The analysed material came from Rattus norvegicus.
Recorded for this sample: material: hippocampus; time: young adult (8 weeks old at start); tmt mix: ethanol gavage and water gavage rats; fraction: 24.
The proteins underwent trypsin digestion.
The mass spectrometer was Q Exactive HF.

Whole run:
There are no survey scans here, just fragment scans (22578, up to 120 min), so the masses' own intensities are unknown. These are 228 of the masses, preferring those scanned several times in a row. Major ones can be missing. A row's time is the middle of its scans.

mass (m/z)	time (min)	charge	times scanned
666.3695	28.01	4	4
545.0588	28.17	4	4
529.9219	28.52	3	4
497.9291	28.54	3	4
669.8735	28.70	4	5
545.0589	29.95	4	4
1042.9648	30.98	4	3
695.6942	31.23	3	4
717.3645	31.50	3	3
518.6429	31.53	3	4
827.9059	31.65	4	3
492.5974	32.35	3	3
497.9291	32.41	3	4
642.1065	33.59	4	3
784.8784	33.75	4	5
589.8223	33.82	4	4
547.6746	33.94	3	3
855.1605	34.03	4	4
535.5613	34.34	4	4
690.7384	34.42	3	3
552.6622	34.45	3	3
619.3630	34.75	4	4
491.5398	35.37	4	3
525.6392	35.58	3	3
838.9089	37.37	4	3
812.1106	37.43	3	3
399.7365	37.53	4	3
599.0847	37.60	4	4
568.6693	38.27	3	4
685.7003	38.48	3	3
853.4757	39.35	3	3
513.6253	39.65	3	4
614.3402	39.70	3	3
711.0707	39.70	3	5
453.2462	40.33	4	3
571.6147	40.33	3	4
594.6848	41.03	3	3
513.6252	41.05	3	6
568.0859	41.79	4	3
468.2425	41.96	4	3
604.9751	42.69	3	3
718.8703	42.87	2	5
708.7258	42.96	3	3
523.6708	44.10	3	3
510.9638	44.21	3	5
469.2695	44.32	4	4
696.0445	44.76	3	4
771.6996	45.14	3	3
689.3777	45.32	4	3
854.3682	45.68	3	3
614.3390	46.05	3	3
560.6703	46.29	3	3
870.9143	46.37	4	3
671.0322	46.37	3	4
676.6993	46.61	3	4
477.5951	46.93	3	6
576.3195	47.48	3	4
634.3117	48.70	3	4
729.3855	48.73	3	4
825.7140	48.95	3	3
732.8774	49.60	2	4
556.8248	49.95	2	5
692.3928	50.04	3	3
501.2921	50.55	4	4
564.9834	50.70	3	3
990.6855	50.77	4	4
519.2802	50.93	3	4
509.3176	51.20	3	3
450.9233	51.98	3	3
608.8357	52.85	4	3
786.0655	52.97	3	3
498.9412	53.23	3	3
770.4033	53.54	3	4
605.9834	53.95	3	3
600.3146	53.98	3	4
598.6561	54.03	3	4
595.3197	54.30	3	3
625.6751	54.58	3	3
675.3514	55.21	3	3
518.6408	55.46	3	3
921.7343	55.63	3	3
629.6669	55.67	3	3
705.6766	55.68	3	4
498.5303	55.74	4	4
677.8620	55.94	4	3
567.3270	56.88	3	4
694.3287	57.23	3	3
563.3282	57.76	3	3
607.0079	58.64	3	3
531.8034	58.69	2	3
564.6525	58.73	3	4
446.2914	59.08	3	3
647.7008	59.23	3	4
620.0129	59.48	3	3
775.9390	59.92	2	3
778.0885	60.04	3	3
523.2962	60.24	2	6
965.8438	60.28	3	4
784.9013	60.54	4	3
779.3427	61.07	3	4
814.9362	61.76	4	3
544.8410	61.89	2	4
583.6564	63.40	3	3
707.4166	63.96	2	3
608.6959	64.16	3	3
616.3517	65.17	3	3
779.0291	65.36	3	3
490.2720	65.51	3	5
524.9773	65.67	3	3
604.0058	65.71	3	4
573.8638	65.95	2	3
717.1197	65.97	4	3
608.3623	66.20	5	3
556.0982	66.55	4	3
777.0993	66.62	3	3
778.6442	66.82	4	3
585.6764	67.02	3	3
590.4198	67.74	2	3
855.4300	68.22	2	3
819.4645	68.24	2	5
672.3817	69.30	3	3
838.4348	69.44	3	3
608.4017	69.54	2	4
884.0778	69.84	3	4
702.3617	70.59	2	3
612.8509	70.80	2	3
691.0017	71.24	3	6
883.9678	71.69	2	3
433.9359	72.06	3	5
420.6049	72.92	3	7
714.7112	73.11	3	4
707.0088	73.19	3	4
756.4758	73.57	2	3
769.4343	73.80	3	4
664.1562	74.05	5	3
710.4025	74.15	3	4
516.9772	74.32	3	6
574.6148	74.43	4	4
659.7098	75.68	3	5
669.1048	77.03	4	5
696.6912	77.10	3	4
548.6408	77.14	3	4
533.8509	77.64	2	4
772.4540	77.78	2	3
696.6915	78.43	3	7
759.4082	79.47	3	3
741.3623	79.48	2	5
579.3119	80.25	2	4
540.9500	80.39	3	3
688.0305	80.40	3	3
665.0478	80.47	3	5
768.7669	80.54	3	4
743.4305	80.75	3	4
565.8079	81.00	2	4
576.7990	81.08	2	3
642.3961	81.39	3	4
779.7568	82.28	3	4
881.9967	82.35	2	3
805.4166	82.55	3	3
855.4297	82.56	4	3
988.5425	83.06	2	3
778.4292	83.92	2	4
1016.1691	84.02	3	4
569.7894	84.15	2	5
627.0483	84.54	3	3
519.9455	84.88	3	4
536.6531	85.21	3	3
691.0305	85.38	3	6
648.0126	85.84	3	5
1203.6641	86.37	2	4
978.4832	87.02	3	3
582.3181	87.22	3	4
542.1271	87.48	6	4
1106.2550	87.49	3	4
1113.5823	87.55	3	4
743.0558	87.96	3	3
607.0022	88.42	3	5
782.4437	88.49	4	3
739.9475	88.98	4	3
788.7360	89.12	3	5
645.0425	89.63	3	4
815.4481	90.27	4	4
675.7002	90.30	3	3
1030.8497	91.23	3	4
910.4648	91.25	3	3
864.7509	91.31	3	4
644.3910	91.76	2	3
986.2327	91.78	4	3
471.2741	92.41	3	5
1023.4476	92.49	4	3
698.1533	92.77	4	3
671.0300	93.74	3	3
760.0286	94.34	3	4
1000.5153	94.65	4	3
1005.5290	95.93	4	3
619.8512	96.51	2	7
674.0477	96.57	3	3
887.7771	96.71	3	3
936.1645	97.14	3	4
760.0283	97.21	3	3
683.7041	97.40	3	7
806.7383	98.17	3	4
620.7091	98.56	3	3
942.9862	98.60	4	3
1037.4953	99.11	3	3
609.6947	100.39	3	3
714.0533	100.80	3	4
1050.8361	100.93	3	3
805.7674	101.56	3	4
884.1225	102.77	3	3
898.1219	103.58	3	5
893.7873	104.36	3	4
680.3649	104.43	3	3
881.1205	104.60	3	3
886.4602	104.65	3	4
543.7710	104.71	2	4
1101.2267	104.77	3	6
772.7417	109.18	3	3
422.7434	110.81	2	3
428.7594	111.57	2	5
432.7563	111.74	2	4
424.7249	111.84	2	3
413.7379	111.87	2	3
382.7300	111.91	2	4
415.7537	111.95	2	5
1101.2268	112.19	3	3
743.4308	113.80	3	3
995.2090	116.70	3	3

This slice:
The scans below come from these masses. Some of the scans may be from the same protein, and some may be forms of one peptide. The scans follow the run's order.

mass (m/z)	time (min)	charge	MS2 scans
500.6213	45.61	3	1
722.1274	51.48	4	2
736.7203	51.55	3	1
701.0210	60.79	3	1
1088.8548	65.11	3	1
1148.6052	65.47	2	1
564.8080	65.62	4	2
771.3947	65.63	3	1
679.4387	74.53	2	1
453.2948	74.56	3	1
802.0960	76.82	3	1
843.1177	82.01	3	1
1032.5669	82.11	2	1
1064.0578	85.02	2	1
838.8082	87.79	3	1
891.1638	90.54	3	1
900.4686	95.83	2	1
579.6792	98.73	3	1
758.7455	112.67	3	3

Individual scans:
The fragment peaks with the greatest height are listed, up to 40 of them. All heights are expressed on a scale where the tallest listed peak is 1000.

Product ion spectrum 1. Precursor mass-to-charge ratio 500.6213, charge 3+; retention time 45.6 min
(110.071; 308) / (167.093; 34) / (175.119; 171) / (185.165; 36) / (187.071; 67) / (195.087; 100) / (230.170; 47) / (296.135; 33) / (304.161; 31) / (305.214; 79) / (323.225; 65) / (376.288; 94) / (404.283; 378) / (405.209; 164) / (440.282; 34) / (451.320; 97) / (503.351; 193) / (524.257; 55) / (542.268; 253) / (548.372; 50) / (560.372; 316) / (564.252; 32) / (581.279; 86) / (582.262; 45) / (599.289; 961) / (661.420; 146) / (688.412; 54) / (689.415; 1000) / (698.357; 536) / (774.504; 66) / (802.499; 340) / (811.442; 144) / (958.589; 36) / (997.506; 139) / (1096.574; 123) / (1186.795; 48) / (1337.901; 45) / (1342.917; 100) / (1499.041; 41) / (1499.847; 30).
Interpretation: (tmtpro)-VVGELVGHTER
Probability correct: 99%
Annotated peaks:
- 110.071: Imm-H
- 167.093: GH-CO internal
- 175.119: y(1)+
- 187.071: GE internal
- 195.087: GH internal
- 296.135: GHT internal
- 304.161: y(2)+
- 305.214: cleaved tag
- 376.288: a(1)+
- 404.283: b(1)+
- 405.209: y(3)+
- 503.351: b(2)+
- 524.257: y(4)-H2O+
- 542.268: y(4)+
- 560.372: b(3)+
- 581.279: y(5)-H2O+
- 582.262: y(5)-NH3+
- 599.289: y(5)+
- 661.420: a(4)+
- 689.415: b(4)+
- 698.357: y(6)+
- 774.504: a(5)+
- 802.499: b(5)+
- 811.442: y(7)+
- 958.589: b(7)+
- 997.506: y(9)+
- 1096.574: y(10)+
- 1499.847: p+

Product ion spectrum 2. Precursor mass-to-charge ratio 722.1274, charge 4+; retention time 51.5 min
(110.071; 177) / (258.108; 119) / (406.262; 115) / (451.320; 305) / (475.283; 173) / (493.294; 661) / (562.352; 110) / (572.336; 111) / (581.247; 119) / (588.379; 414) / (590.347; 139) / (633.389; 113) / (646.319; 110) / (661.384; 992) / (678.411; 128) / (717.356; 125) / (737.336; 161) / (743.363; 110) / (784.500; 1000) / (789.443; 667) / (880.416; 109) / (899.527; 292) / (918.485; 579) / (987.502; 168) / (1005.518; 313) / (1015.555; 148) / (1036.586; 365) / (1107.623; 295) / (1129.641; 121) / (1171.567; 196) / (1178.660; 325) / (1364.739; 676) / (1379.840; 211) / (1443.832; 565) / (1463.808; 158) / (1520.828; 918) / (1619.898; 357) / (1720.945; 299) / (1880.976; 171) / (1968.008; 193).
Interpretation: (tmtpro)-TSPAQESC(cam)TVGVWAAHDPVHK(tmtpro)
Probability correct: 99%
Annotated peaks:
- 110.071: Imm-H
- 258.108: QE internal
- 406.262: b(1)+
- 451.320: y(1)+
- 475.283: b(2)-H2O+
- 493.294: b(2)+
- 562.352: a(3)+
- 572.336: b(3)-H2O+
- 588.379: y(2)+
- 590.347: b(3)+
- 633.389: a(4)+
- 661.384: b(4)+
- 784.500: y(4)+
- 789.443: b(5)+
- 899.527: y(5)+
- 918.485: b(6)+
- 987.502: b(7)-H2O+
- 1005.518: b(7)+
- 1036.586: y(6)+
- 1107.623: y(7)+
- 1178.660: y(8)+
- 1364.739: y(9)+
- 1463.808: y(10)+
- 1520.828: y(11)+
- 1619.898: y(12)+
- 1720.945: y(13)+
- 1880.976: y(14)+
- 1968.008: y(15)+

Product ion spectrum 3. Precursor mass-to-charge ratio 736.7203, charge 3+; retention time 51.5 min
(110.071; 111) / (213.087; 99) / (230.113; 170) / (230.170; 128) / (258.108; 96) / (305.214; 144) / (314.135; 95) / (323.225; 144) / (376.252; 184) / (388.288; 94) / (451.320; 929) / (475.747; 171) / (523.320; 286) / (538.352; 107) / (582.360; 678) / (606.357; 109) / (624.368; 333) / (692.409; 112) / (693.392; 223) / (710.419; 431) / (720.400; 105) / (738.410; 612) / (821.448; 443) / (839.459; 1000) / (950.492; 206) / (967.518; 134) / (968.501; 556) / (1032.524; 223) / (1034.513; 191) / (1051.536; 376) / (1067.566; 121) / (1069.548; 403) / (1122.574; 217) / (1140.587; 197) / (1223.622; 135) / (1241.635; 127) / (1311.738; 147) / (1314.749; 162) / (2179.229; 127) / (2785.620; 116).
Interpretation: (tmtpro)-AFTNTETATQEQMK(tmtpro)
Probability correct: 99%
Annotated peaks:
- 230.113: TQ internal
- 258.108: QE internal
- 305.214: cleaved tag
- 376.252: b(1)+
- 451.320: y(1)+
- 475.747: y(5)-NH3++
- 523.320: b(2)+
- 582.360: y(2)+
- 606.357: b(3)-H2O+
- 624.368: b(3)+
- 692.409: y(3)-H2O+
- 693.392: y(3)-NH3+
- 710.419: y(3)+
- 720.400: b(4)-H2O+
- 738.410: b(4)+
- 821.448: b(5)-H2O+
- 839.459: b(5)+
- 950.492: b(6)-H2O+
- 967.518: y(5)+
- 968.501: b(6)+
- 1051.536: b(7)-H2O+
- 1069.548: b(7)+
- 1122.574: b(8)-H2O+
- 1140.587: b(8)+
- 1223.622: b(9)-H2O+
- 1241.635: b(9)+

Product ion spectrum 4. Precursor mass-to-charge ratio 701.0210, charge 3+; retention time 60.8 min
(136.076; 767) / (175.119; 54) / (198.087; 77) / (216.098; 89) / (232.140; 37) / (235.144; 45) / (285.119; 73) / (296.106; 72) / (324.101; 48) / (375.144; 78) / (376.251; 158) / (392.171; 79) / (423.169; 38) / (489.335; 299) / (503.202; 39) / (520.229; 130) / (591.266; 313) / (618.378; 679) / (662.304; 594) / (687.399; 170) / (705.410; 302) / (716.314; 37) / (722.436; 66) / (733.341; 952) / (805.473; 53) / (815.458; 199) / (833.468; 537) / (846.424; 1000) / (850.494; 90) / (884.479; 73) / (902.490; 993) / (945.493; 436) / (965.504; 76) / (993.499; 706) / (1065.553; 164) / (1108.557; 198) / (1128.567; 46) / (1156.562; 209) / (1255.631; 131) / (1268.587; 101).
Interpretation: (tmtpro)-AIESQC(cam)YVIAAAQC(cam)GR
Probability correct: 99%
Annotated peaks:
- 136.076: Imm-Y
- 175.119: y(1)+
- 198.087: SQ-H2O internal
- 216.098: SQ internal
- 232.140: y(2)+
- 296.106: C(cam)Y-CO internal
- 324.101: C(cam)Y internal
- 375.144: y(3)-NH3+
- 376.251: b(1)+
- 392.171: y(3)+
- 423.169: C(cam)YV internal
- 489.335: b(2)+
- 503.202: y(4)-NH3+
- 520.229: y(4)+
- 591.266: y(5)+
- 618.378: b(3)+
- 662.304: y(6)+
- 687.399: b(4)-H2O+
- 705.410: b(4)+
- 716.314: y(7)-NH3+
- 733.341: y(7)+
- 805.473: a(5)+
- 815.458: b(5)-H2O+
- 833.468: b(5)+
- 846.424: y(8)+
- 945.493: y(9)+
- 965.504: a(6)+
- 993.499: b(6)+
- 1108.557: y(10)+
- 1128.567: a(7)+
- 1156.562: b(7)+
- 1255.631: b(8)+
- 1268.587: y(11)+

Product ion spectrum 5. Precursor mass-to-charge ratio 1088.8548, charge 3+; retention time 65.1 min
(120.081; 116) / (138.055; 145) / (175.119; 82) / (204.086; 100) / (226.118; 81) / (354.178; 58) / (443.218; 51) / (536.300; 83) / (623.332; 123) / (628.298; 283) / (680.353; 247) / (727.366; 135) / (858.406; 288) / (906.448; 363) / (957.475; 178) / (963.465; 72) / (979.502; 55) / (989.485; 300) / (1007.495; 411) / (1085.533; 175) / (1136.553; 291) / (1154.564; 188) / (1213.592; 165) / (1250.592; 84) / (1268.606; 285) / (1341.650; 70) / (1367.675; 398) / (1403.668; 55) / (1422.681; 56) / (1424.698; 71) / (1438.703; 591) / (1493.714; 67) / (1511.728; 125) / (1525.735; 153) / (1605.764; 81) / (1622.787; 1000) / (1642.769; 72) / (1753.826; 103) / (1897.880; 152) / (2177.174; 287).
Interpretation: (tmtpro)-SGSSGPETFNVGSMPSPQQQVMVGQMHR
Probability correct: 99%
Annotated peaks:
- 120.081: Imm-F
- 175.119: y(1)+
- 226.118: PQ internal
- 354.178: PQQ internal
- 443.218: y(3)+
- 536.300: b(3)+
- 623.332: b(4)+
- 628.298: y(5)+
- 680.353: b(5)+
- 727.366: y(6)+
- 858.406: y(7)+
- 906.448: b(7)+
- 957.475: y(8)+
- 979.502: a(8)+
- 989.485: b(8)-H2O+
- 1007.495: b(8)+
- 1085.533: y(9)+
- 1136.553: b(9)-H2O+
- 1154.564: b(9)+
- 1213.592: y(10)+
- 1250.592: b(10)-H2O+
- 1268.606: b(10)+
- 1341.650: y(11)+
- 1367.675: b(11)+
- 1424.698: b(12)+
- 1438.703: y(12)+
- 1493.714: b(13)-H2O+
- 1511.728: b(13)+
- 1525.735: y(13)+
- 1605.764: y(14)-NH3+
- 1622.787: y(14)+
- 1642.769: b(14)+
- 1753.826: y(15)+
- 1897.880: y(17)+

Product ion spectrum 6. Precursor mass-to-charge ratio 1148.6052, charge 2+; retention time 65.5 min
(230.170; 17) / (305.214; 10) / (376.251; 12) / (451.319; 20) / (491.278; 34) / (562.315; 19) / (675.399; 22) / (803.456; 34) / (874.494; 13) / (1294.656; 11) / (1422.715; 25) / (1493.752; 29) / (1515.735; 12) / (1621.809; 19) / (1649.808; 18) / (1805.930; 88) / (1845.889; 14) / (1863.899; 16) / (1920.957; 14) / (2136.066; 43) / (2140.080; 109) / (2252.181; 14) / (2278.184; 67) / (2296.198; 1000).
Interpretation: (tmtpro)-ADALQAGASQFETSAAK(tmtpro) with a sodium ion in place of a proton (+21.982 Da) (unlocalised)
Probability correct: 90%
Annotated peaks:
- 305.214: cleaved tag
- 376.251: b(1)+
- 451.319: y(1)+
- 491.278: b(2)+
- 562.315: b(3)+
- 675.399: b(4)+
- 803.456: b(5)+
- 874.494: b(6)+
- 1294.656: y(9)+
- 1422.715: y(11)+
- 1493.752: y(12)+
- 1515.735: b(12)+
- 1621.809: y(13)+
- 1805.930: y(15)+
- 1845.889: b(16)+
- 1920.957: y(16)+
- 2296.198: p+

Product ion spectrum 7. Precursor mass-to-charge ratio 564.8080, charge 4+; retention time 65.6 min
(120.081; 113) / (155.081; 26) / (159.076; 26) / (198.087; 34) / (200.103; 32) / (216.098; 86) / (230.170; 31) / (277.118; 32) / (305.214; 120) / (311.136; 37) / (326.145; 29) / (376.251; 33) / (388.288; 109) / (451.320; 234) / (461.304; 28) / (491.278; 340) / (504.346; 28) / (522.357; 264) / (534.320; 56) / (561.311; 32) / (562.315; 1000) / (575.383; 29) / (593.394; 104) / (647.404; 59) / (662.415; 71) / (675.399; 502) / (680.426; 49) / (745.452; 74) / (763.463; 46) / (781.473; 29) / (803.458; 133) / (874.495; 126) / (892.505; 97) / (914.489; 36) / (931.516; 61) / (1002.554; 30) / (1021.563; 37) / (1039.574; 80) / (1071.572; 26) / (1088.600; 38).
Interpretation: no peptide assigned

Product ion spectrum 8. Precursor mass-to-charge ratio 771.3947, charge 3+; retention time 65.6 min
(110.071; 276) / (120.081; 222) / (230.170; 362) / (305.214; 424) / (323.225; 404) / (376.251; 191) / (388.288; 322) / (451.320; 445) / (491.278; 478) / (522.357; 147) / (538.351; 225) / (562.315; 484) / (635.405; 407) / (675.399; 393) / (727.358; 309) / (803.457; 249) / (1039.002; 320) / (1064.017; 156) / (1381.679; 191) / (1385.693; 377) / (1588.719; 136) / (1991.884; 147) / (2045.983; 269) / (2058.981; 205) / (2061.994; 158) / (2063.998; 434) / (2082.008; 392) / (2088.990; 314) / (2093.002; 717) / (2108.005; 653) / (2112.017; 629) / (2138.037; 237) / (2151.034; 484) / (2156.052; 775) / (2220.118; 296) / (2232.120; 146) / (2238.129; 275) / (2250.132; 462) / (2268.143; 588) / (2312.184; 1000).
Relative to scan 6, this peptide measures about 15.97 Da heavier. Shared peaks include that scan's b(1)+, b(2)+, b(3)+, b(4)+, b(5)+ and y(1)+.
Interpretation: (tmtpro)-ADALQAGASQFETSAAK(tmtpro) plus a calcium ion in place of two protons (+37.947 Da), site not determined
Probability correct: 90%
Annotated peaks:
- 120.081: Imm-F
- 305.214: cleaved tag
- 376.251: b(1)+
- 451.320: y(1)+
- 491.278: b(2)+
- 522.357: y(2)+
- 562.315: b(3)+
- 675.399: b(4)+
- 803.457: b(5)+

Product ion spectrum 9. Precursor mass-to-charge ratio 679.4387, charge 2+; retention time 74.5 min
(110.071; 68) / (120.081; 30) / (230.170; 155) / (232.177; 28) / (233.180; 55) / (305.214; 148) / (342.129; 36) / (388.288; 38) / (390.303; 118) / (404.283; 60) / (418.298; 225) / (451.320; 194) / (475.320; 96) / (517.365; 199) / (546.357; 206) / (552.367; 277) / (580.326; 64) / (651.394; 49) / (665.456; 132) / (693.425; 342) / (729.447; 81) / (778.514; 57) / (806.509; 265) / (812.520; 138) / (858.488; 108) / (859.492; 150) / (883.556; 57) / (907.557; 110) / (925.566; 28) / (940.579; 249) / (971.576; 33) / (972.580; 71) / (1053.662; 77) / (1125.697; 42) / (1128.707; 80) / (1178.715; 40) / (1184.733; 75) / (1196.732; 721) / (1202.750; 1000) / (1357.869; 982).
Interpretation: (tmtpro)-LGAFITK(tmtpro)
Probability correct: 99%
Annotated peaks:
- 120.081: Imm-F
- 305.214: cleaved tag
- 390.303: a(1)+
- 418.298: b(1)+
- 451.320: y(1)+
- 475.320: b(2)+
- 546.357: b(3)+
- 552.367: y(2)+
- 665.456: y(3)+
- 693.425: b(4)+
- 778.514: a(5)+
- 806.509: b(5)+
- 812.520: y(4)+
- 883.556: y(5)+
- 907.557: b(6)+
- 940.579: y(6)+
- 1357.869: p+

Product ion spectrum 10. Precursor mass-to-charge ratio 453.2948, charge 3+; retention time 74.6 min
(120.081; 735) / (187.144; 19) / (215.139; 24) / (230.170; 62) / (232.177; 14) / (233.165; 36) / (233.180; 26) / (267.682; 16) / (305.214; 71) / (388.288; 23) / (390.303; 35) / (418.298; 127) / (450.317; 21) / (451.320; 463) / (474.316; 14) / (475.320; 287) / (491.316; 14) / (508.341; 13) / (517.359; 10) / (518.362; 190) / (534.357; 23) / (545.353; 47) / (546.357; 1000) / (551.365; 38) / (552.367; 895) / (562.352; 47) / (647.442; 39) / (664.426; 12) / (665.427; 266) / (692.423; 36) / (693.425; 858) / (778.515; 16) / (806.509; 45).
The same neutral mass as scan 9, in a different charge state and at about the same time. Shared peaks include that scan's b(1)+, b(2)+, b(3)+, b(4)+, b(5)+, y(1)+ and y(2)+.
Interpretation: (tmtpro)-LGAFITK(tmtpro)
Probability correct: 99%
Annotated peaks:
- 120.081: Imm-F
- 187.144: IT-CO internal
- 215.139: IT internal
- 267.682: y(2)-H2O++
- 305.214: cleaved tag
- 390.303: a(1)+
- 418.298: b(1)+
- 451.320: y(1)+
- 475.320: b(2)+
- 518.362: a(3)+
- 534.357: y(2)-H2O+
- 546.357: b(3)+
- 552.367: y(2)+
- 647.442: y(3)-H2O+
- 665.427: a(4)+
- 693.425: b(4)+
- 778.515: a(5)+
- 806.509: b(5)+

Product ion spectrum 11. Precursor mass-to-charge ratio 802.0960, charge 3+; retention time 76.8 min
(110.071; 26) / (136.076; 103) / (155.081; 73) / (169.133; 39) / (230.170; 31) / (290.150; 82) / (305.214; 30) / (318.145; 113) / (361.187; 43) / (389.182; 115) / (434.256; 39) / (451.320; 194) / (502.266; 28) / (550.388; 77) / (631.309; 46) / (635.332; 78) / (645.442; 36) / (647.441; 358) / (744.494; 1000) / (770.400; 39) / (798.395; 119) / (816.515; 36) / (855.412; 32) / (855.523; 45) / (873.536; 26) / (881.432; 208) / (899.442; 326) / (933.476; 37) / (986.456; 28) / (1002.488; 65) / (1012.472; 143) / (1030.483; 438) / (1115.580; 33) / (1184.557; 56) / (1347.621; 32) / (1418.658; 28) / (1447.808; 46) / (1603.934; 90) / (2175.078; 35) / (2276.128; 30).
Interpretation: (tmtpro)-ESNYTMPGYALEPPVK(tmtpro)
Probability correct: 99%
Annotated peaks:
- 136.076: Imm-Y
- 155.081: PG internal
- 305.214: cleaved tag
- 318.145: PGY internal
- 389.182: PGYA internal
- 434.256: b(1)+
- 451.320: y(1)+
- 502.266: PGYAL internal
- 550.388: y(2)+
- 631.309: PGYALE internal
- 635.332: b(3)+
- 647.441: y(3)+
- 744.494: y(4)+
- 770.400: a(4)+
- 798.395: b(4)+
- 855.523: y(5)-H2O+
- 873.536: y(5)+
- 881.432: b(5)-H2O+
- 899.442: b(5)+
- 1002.488: a(6)+
- 1012.472: b(6)-H2O+
- 1030.483: b(6)+
- 1184.557: b(8)+
- 1347.621: b(9)+
- 1418.658: b(10)+

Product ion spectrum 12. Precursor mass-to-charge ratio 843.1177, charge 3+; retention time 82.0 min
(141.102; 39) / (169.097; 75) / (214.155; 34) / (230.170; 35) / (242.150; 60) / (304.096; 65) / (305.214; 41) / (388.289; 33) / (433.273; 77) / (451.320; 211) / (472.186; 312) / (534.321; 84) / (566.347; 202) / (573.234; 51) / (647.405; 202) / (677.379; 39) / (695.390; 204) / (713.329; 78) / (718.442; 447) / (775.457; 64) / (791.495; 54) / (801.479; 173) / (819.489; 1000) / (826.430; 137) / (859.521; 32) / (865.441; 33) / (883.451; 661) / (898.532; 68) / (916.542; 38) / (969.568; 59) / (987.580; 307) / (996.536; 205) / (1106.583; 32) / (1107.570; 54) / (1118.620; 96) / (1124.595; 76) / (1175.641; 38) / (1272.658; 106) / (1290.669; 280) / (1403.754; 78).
Interpretation: (tmtpro)-QTLATPAMGDIQIGMEDK(tmtpro)
Probability correct: 99%
Annotated peaks:
- 141.102: PA-CO internal
- 169.097: PA internal
- 214.155: IQ-CO internal
- 242.150: IQ internal
- 304.096: MGD internal
- 305.214: cleaved tag
- 433.273: b(1)+
- 451.320: y(1)+
- 472.186: PAMGD internal
- 534.321: b(2)+
- 566.347: y(2)+
- 647.405: b(3)+
- 677.379: y(3)-H2O+
- 695.390: y(3)+
- 718.442: b(4)+
- 791.495: a(5)+
- 801.479: b(5)-H2O+
- 819.489: b(5)+
- 826.430: y(4)+
- 865.441: y(5)-H2O+
- 883.451: y(5)+
- 898.532: b(6)-H2O+
- 916.542: b(6)+
- 969.568: b(7)-H2O+
- 987.580: b(7)+
- 996.536: y(6)+
- 1106.583: y(7)-H2O+
- 1107.570: y(7)-NH3+
- 1118.620: b(8)+
- 1124.595: y(7)+
- 1175.641: b(9)+
- 1272.658: b(10)-H2O+
- 1290.669: b(10)+
- 1403.754: b(11)+

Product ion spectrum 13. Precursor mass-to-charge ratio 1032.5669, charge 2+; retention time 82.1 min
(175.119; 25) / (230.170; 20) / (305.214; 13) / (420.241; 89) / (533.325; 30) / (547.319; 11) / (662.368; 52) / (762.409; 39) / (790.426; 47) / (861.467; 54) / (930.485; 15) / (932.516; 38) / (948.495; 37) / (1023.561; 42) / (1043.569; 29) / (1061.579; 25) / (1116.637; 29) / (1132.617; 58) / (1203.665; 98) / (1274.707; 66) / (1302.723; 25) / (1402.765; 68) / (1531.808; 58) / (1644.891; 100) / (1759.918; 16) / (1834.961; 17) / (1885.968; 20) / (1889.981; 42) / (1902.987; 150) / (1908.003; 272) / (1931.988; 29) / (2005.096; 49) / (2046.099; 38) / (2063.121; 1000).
Interpretation: (tmtpro)-DIEQASLAAVSQSLATR
Probability correct: 99%
Annotated peaks:
- 175.119: y(1)+
- 305.214: cleaved tag
- 420.241: b(1)+
- 533.325: b(2)+
- 547.319: y(5)+
- 662.368: b(3)+
- 762.409: y(7)+
- 790.426: b(4)+
- 861.467: b(5)+
- 930.485: b(6)-H2O+
- 932.516: y(9)+
- 948.495: b(6)+
- 1023.561: p-H2O++
- 1043.569: b(7)-H2O+
- 1061.579: b(7)+
- 1116.637: y(11)+
- 1132.617: b(8)+
- 1203.665: b(9)+
- 1274.707: y(13)+
- 1302.723: b(10)+
- 1402.765: y(14)+
- 1531.808: y(15)+
- 1644.891: y(16)+

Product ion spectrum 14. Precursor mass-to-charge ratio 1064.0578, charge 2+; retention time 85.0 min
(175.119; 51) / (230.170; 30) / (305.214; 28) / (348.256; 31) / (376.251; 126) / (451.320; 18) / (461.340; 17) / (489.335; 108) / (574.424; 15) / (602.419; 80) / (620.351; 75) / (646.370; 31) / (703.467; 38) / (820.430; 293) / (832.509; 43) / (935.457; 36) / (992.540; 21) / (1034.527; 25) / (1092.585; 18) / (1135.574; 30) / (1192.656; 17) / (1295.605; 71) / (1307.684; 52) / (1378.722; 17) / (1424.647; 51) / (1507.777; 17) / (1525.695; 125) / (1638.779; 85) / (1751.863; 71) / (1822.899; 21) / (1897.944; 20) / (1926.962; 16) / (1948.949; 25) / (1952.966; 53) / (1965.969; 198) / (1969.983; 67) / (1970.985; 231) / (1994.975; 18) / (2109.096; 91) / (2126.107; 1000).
Interpretation: (tmtpro)-ALLTEC(cam)TVDAEAFNLR
Probability correct: 99%
Annotated peaks:
- 175.119: y(1)+
- 305.214: cleaved tag
- 348.256: a(1)+
- 376.251: b(1)+
- 461.340: a(2)+
- 489.335: b(2)+
- 574.424: a(3)+
- 602.419: b(3)+
- 620.351: y(5)+
- 703.467: b(4)+
- 820.430: y(7)+
- 832.509: b(5)+
- 935.457: y(8)+
- 992.540: b(6)+
- 1034.527: y(9)+
- 1135.574: y(10)+
- 1192.656: b(8)+
- 1295.605: y(11)+
- 1307.684: b(9)+
- 1378.722: b(10)+
- 1424.647: y(12)+
- 1525.695: y(13)+
- 1638.779: y(14)+
- 1751.863: y(15)+
- 1822.899: b(14)-NH3+

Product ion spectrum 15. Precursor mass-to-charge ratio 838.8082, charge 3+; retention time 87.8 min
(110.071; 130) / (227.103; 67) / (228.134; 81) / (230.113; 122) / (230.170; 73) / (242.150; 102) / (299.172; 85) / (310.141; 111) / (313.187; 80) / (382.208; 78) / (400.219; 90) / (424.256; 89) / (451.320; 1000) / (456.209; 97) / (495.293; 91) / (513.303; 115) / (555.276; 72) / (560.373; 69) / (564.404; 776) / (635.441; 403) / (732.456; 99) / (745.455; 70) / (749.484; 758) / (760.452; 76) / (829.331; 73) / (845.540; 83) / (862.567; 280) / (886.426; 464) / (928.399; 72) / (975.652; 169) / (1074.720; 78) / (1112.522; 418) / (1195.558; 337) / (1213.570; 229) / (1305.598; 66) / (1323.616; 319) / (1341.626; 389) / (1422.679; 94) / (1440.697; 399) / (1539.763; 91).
Interpretation: LGAASLGSNDPETQVVLINAIK(tmtpro)
Probability correct: 99%
Annotated peaks:
- 227.103: PE internal
- 228.134: QV internal
- 230.113: TQ internal
- 242.150: b(3)+
- 299.172: INA internal
- 313.187: b(4)+
- 382.208: b(5)-H2O+
- 400.219: b(5)+
- 451.320: y(1)+
- 456.209: PETQ internal
- 495.293: b(6)-H2O+
- 513.303: b(6)+
- 555.276: PETQV internal
- 564.404: y(2)+
- 635.441: y(3)+
- 732.456: y(4)-NH3+
- 749.484: y(4)+
- 845.540: y(5)-NH3+
- 862.567: y(5)+
- 886.426: b(10)+
- 975.652: y(6)+
- 1074.720: y(7)+
- 1112.522: b(12)+
- 1195.558: b(13)-H2O+
- 1213.570: b(13)+
- 1323.616: b(14)-H2O+
- 1341.626: b(14)+
- 1422.679: b(15)-H2O+
- 1440.697: b(15)+
- 1539.763: b(16)+

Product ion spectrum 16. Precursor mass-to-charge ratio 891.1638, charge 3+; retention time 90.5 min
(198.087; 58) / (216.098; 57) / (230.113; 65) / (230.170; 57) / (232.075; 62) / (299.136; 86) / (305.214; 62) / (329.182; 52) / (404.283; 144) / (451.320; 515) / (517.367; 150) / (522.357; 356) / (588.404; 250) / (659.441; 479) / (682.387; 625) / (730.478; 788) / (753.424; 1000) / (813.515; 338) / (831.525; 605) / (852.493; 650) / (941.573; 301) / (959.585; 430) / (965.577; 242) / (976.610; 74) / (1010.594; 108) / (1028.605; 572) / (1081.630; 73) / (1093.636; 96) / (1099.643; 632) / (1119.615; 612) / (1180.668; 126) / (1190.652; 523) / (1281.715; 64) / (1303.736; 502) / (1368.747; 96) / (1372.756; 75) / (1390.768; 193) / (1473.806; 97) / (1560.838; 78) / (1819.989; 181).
Interpretation: (tmtpro)-VIAAATQC(cam)ALSTSQLVAC(cam)AK(tmtpro)
Probability correct: 99%
Annotated peaks:
- 198.087: SQ-H2O internal
- 216.098: SQ internal
- 230.113: TQ internal
- 232.075: C(cam)A internal
- 305.214: cleaved tag
- 329.182: SQL internal
- 404.283: b(1)+
- 451.320: y(1)+
- 517.367: b(2)+
- 522.357: y(2)+
- 588.404: b(3)+
- 659.441: b(4)+
- 682.387: y(3)+
- 730.478: b(5)+
- 753.424: y(4)+
- 813.515: b(6)-H2O+
- 831.525: b(6)+
- 852.493: y(5)+
- 941.573: b(7)-H2O+
- 959.585: b(7)+
- 965.577: y(6)+
- 1093.636: y(7)+
- 1119.615: b(8)+
- 1180.668: y(8)+
- 1190.652: b(9)+
- 1281.715: y(9)+
- 1303.736: b(10)+
- 1368.747: y(10)+
- 1372.756: b(11)-H2O+
- 1390.768: b(11)+
- 1473.806: b(12)-H2O+
- 1560.838: b(13)-H2O+
- 1819.989: b(15)+

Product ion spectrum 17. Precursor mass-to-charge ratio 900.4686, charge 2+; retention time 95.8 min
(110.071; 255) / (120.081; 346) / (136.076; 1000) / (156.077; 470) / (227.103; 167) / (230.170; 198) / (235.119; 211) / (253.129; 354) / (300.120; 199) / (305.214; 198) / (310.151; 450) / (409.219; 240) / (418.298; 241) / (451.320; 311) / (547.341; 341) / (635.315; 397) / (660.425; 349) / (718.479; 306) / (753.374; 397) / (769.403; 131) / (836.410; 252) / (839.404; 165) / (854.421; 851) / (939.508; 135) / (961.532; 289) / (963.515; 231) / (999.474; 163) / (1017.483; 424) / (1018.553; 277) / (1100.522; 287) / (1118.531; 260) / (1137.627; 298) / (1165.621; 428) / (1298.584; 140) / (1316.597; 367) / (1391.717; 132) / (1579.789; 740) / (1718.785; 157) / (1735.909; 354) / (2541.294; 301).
Interpretation: (tmtpro)-LEIWDGFPEVGPH
Probability correct: 99%
Annotated peaks:
- 110.071: Imm-H
- 120.081: Imm-F
- 156.077: y(1)+
- 235.119: y(2)-H2O+
- 253.129: y(2)+
- 305.214: cleaved tag
- 310.151: y(3)+
- 409.219: y(4)+
- 418.298: b(1)+
- 547.341: b(2)+
- 635.315: y(6)+
- 660.425: b(3)+
- 839.404: y(8)+
- 961.532: b(5)+
- 1018.553: b(6)+
- 1137.627: a(7)+
- 1165.621: b(7)+
- 1391.717: b(9)+

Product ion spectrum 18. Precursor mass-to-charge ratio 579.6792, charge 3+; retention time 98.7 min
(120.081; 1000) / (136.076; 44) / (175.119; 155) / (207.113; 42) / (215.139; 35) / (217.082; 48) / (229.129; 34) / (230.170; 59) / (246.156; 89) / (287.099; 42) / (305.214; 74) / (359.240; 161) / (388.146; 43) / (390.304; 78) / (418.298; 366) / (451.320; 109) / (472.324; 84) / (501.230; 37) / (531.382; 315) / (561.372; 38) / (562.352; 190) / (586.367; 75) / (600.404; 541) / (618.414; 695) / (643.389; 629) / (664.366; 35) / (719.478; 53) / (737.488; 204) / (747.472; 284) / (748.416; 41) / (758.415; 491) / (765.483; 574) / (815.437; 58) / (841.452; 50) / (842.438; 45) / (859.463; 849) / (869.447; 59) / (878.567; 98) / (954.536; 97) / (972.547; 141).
Interpretation: (tmtpro)-LISFLTDGNIIAR
Probability correct: 99%
Annotated peaks:
- 120.081: Imm-F
- 175.119: y(1)+
- 215.139: LT internal
- 217.082: TD internal
- 229.129: y(2)-NH3+
- 246.156: y(2)+
- 287.099: DGN internal
- 305.214: cleaved tag
- 359.240: y(3)+
- 388.146: TDGN internal
- 390.304: a(1)+
- 418.298: b(1)+
- 472.324: y(4)+
- 531.382: b(2)+
- 586.367: y(5)+
- 600.404: b(3)-H2O+
- 618.414: b(3)+
- 643.389: y(6)+
- 737.488: a(4)+
- 747.472: b(4)-H2O+
- 758.415: y(7)+
- 765.483: b(4)+
- 841.452: y(8)-H2O+
- 842.438: y(8)-NH3+
- 859.463: y(8)+
- 878.567: b(5)+
- 954.536: y(9)-H2O+
- 972.547: y(9)+

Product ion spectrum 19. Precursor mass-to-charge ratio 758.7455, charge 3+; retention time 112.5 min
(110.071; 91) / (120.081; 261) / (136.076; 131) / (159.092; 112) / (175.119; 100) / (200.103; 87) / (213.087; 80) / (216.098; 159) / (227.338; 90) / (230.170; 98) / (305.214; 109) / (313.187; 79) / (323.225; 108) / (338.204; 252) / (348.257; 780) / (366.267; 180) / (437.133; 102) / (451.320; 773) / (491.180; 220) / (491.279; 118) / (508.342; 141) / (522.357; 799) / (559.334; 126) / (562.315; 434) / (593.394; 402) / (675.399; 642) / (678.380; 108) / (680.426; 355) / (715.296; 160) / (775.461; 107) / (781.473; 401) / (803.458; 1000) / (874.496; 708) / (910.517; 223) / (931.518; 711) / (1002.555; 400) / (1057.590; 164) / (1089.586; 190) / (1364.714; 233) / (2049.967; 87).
Against scan 6, this peptide measures about 21.98 Da lighter. Shared peaks include that scan's b(2)+, b(3)+, b(4)+, b(5)+, b(6)+ and y(1)+.
Interpretation: (tmtpro)-ADALQAGASQFETSAAK(tmtpro)
Probability correct: 99%
Annotated peaks:
- 120.081: Imm-F
- 200.103: QA internal
- 216.098: SQ internal
- 305.214: cleaved tag
- 313.187: ALQ internal
- 348.257: a(1)+
- 451.320: y(1)+
- 491.279: b(2)+
- 522.357: y(2)+
- 562.315: b(3)+
- 593.394: y(3)+
- 675.399: b(4)+
- 680.426: y(4)+
- 775.461: a(5)+
- 781.473: y(5)+
- 803.458: b(5)+
- 874.496: b(6)+
- 910.517: y(6)+
- 931.518: b(7)+
- 1002.555: b(8)+
- 1057.590: y(7)+
- 1089.586: b(9)+
- 1364.714: b(11)+

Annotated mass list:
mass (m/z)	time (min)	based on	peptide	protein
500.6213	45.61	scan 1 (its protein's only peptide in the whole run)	(tmtpro)-VVGELVGHTER	Gemin5 (rests on one peptide)
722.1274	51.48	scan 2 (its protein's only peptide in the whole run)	(tmtpro)-TSPAQESC(cam)TVGVWAAHDPVHK(tmtpro)	Zfyve1 (rests on one peptide)
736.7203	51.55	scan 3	(tmtpro)-AFTNTETATQEQMK(tmtpro)	Samd9l
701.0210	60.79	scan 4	(tmtpro)-AIESQC(cam)YVIAAAQC(cam)GR	Nit1
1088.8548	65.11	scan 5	(tmtpro)-SGSSGPETFNVGSMPSPQQQVMVGQMHR	Tln2
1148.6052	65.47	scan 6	(tmtpro)-ADALQAGASQFETSAAK(tmtpro) and a sodium ion in place of a proton (+21.982 Da), position not fixed by the fragments	Vamp2 (or a close relative)
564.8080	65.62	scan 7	not assigned	-
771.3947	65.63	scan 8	(tmtpro)-ADALQAGASQFETSAAK(tmtpro) plus a calcium ion in place of two protons (+37.947 Da), site not determined	Vamp2 (or a close relative)
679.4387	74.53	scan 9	(tmtpro)-LGAFITK(tmtpro)	Rims1
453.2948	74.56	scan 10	(tmtpro)-LGAFITK(tmtpro)	Rims1
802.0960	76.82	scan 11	(tmtpro)-ESNYTMPGYALEPPVK(tmtpro)	Nit1
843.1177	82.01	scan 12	(tmtpro)-QTLATPAMGDIQIGMEDK(tmtpro)	Rims1
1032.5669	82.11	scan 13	(tmtpro)-DIEQASLAAVSQSLATR	Tln2
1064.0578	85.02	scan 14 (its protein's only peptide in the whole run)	(tmtpro)-ALLTEC(cam)TVDAEAFNLR	Ankfy1 (rests on one peptide)
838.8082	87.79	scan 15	LGAASLGSNDPETQVVLINAIK(tmtpro)	Tln2
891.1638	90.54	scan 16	(tmtpro)-VIAAATQC(cam)ALSTSQLVAC(cam)AK(tmtpro)	Tln2
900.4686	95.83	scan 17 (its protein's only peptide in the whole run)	(tmtpro)-LEIWDGFPEVGPH	Nrp1 (rests on one peptide)
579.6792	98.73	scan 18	(tmtpro)-LISFLTDGNIIAR	Samd9l
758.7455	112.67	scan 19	(tmtpro)-ADALQAGASQFETSAAK(tmtpro)	Vamp2 (or a close relative)

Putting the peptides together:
- Scans 3 and 18: 2 peptides of Sterile alpha motif domain containing 9 like (Samd9l, A0A8I6AKY8). These scans cover residues 197-210 and 518-530 of its 1574 residues.
- Scans 4 and 11: 2 peptides of Deaminated glutathione amidase (Nit1, Q7TQ94). These scans cover residues 178-193 and 247-262 of its 327 residues.
- Scans 5, 13, 15 and 16: 4 peptides of Talin 2 (Tln2, D3ZA84). These scans cover residues 460-487, 707-726, 1678-1694 and 2067-2088 of its 2559 residues.
- Scans 9, 10 and 12: 2 peptides of Regulating synaptic membrane exocytosis protein 1 (Rims1, Q9JIR4). These scans cover residues 645-651 and 1455-1472 of its 1615 residues.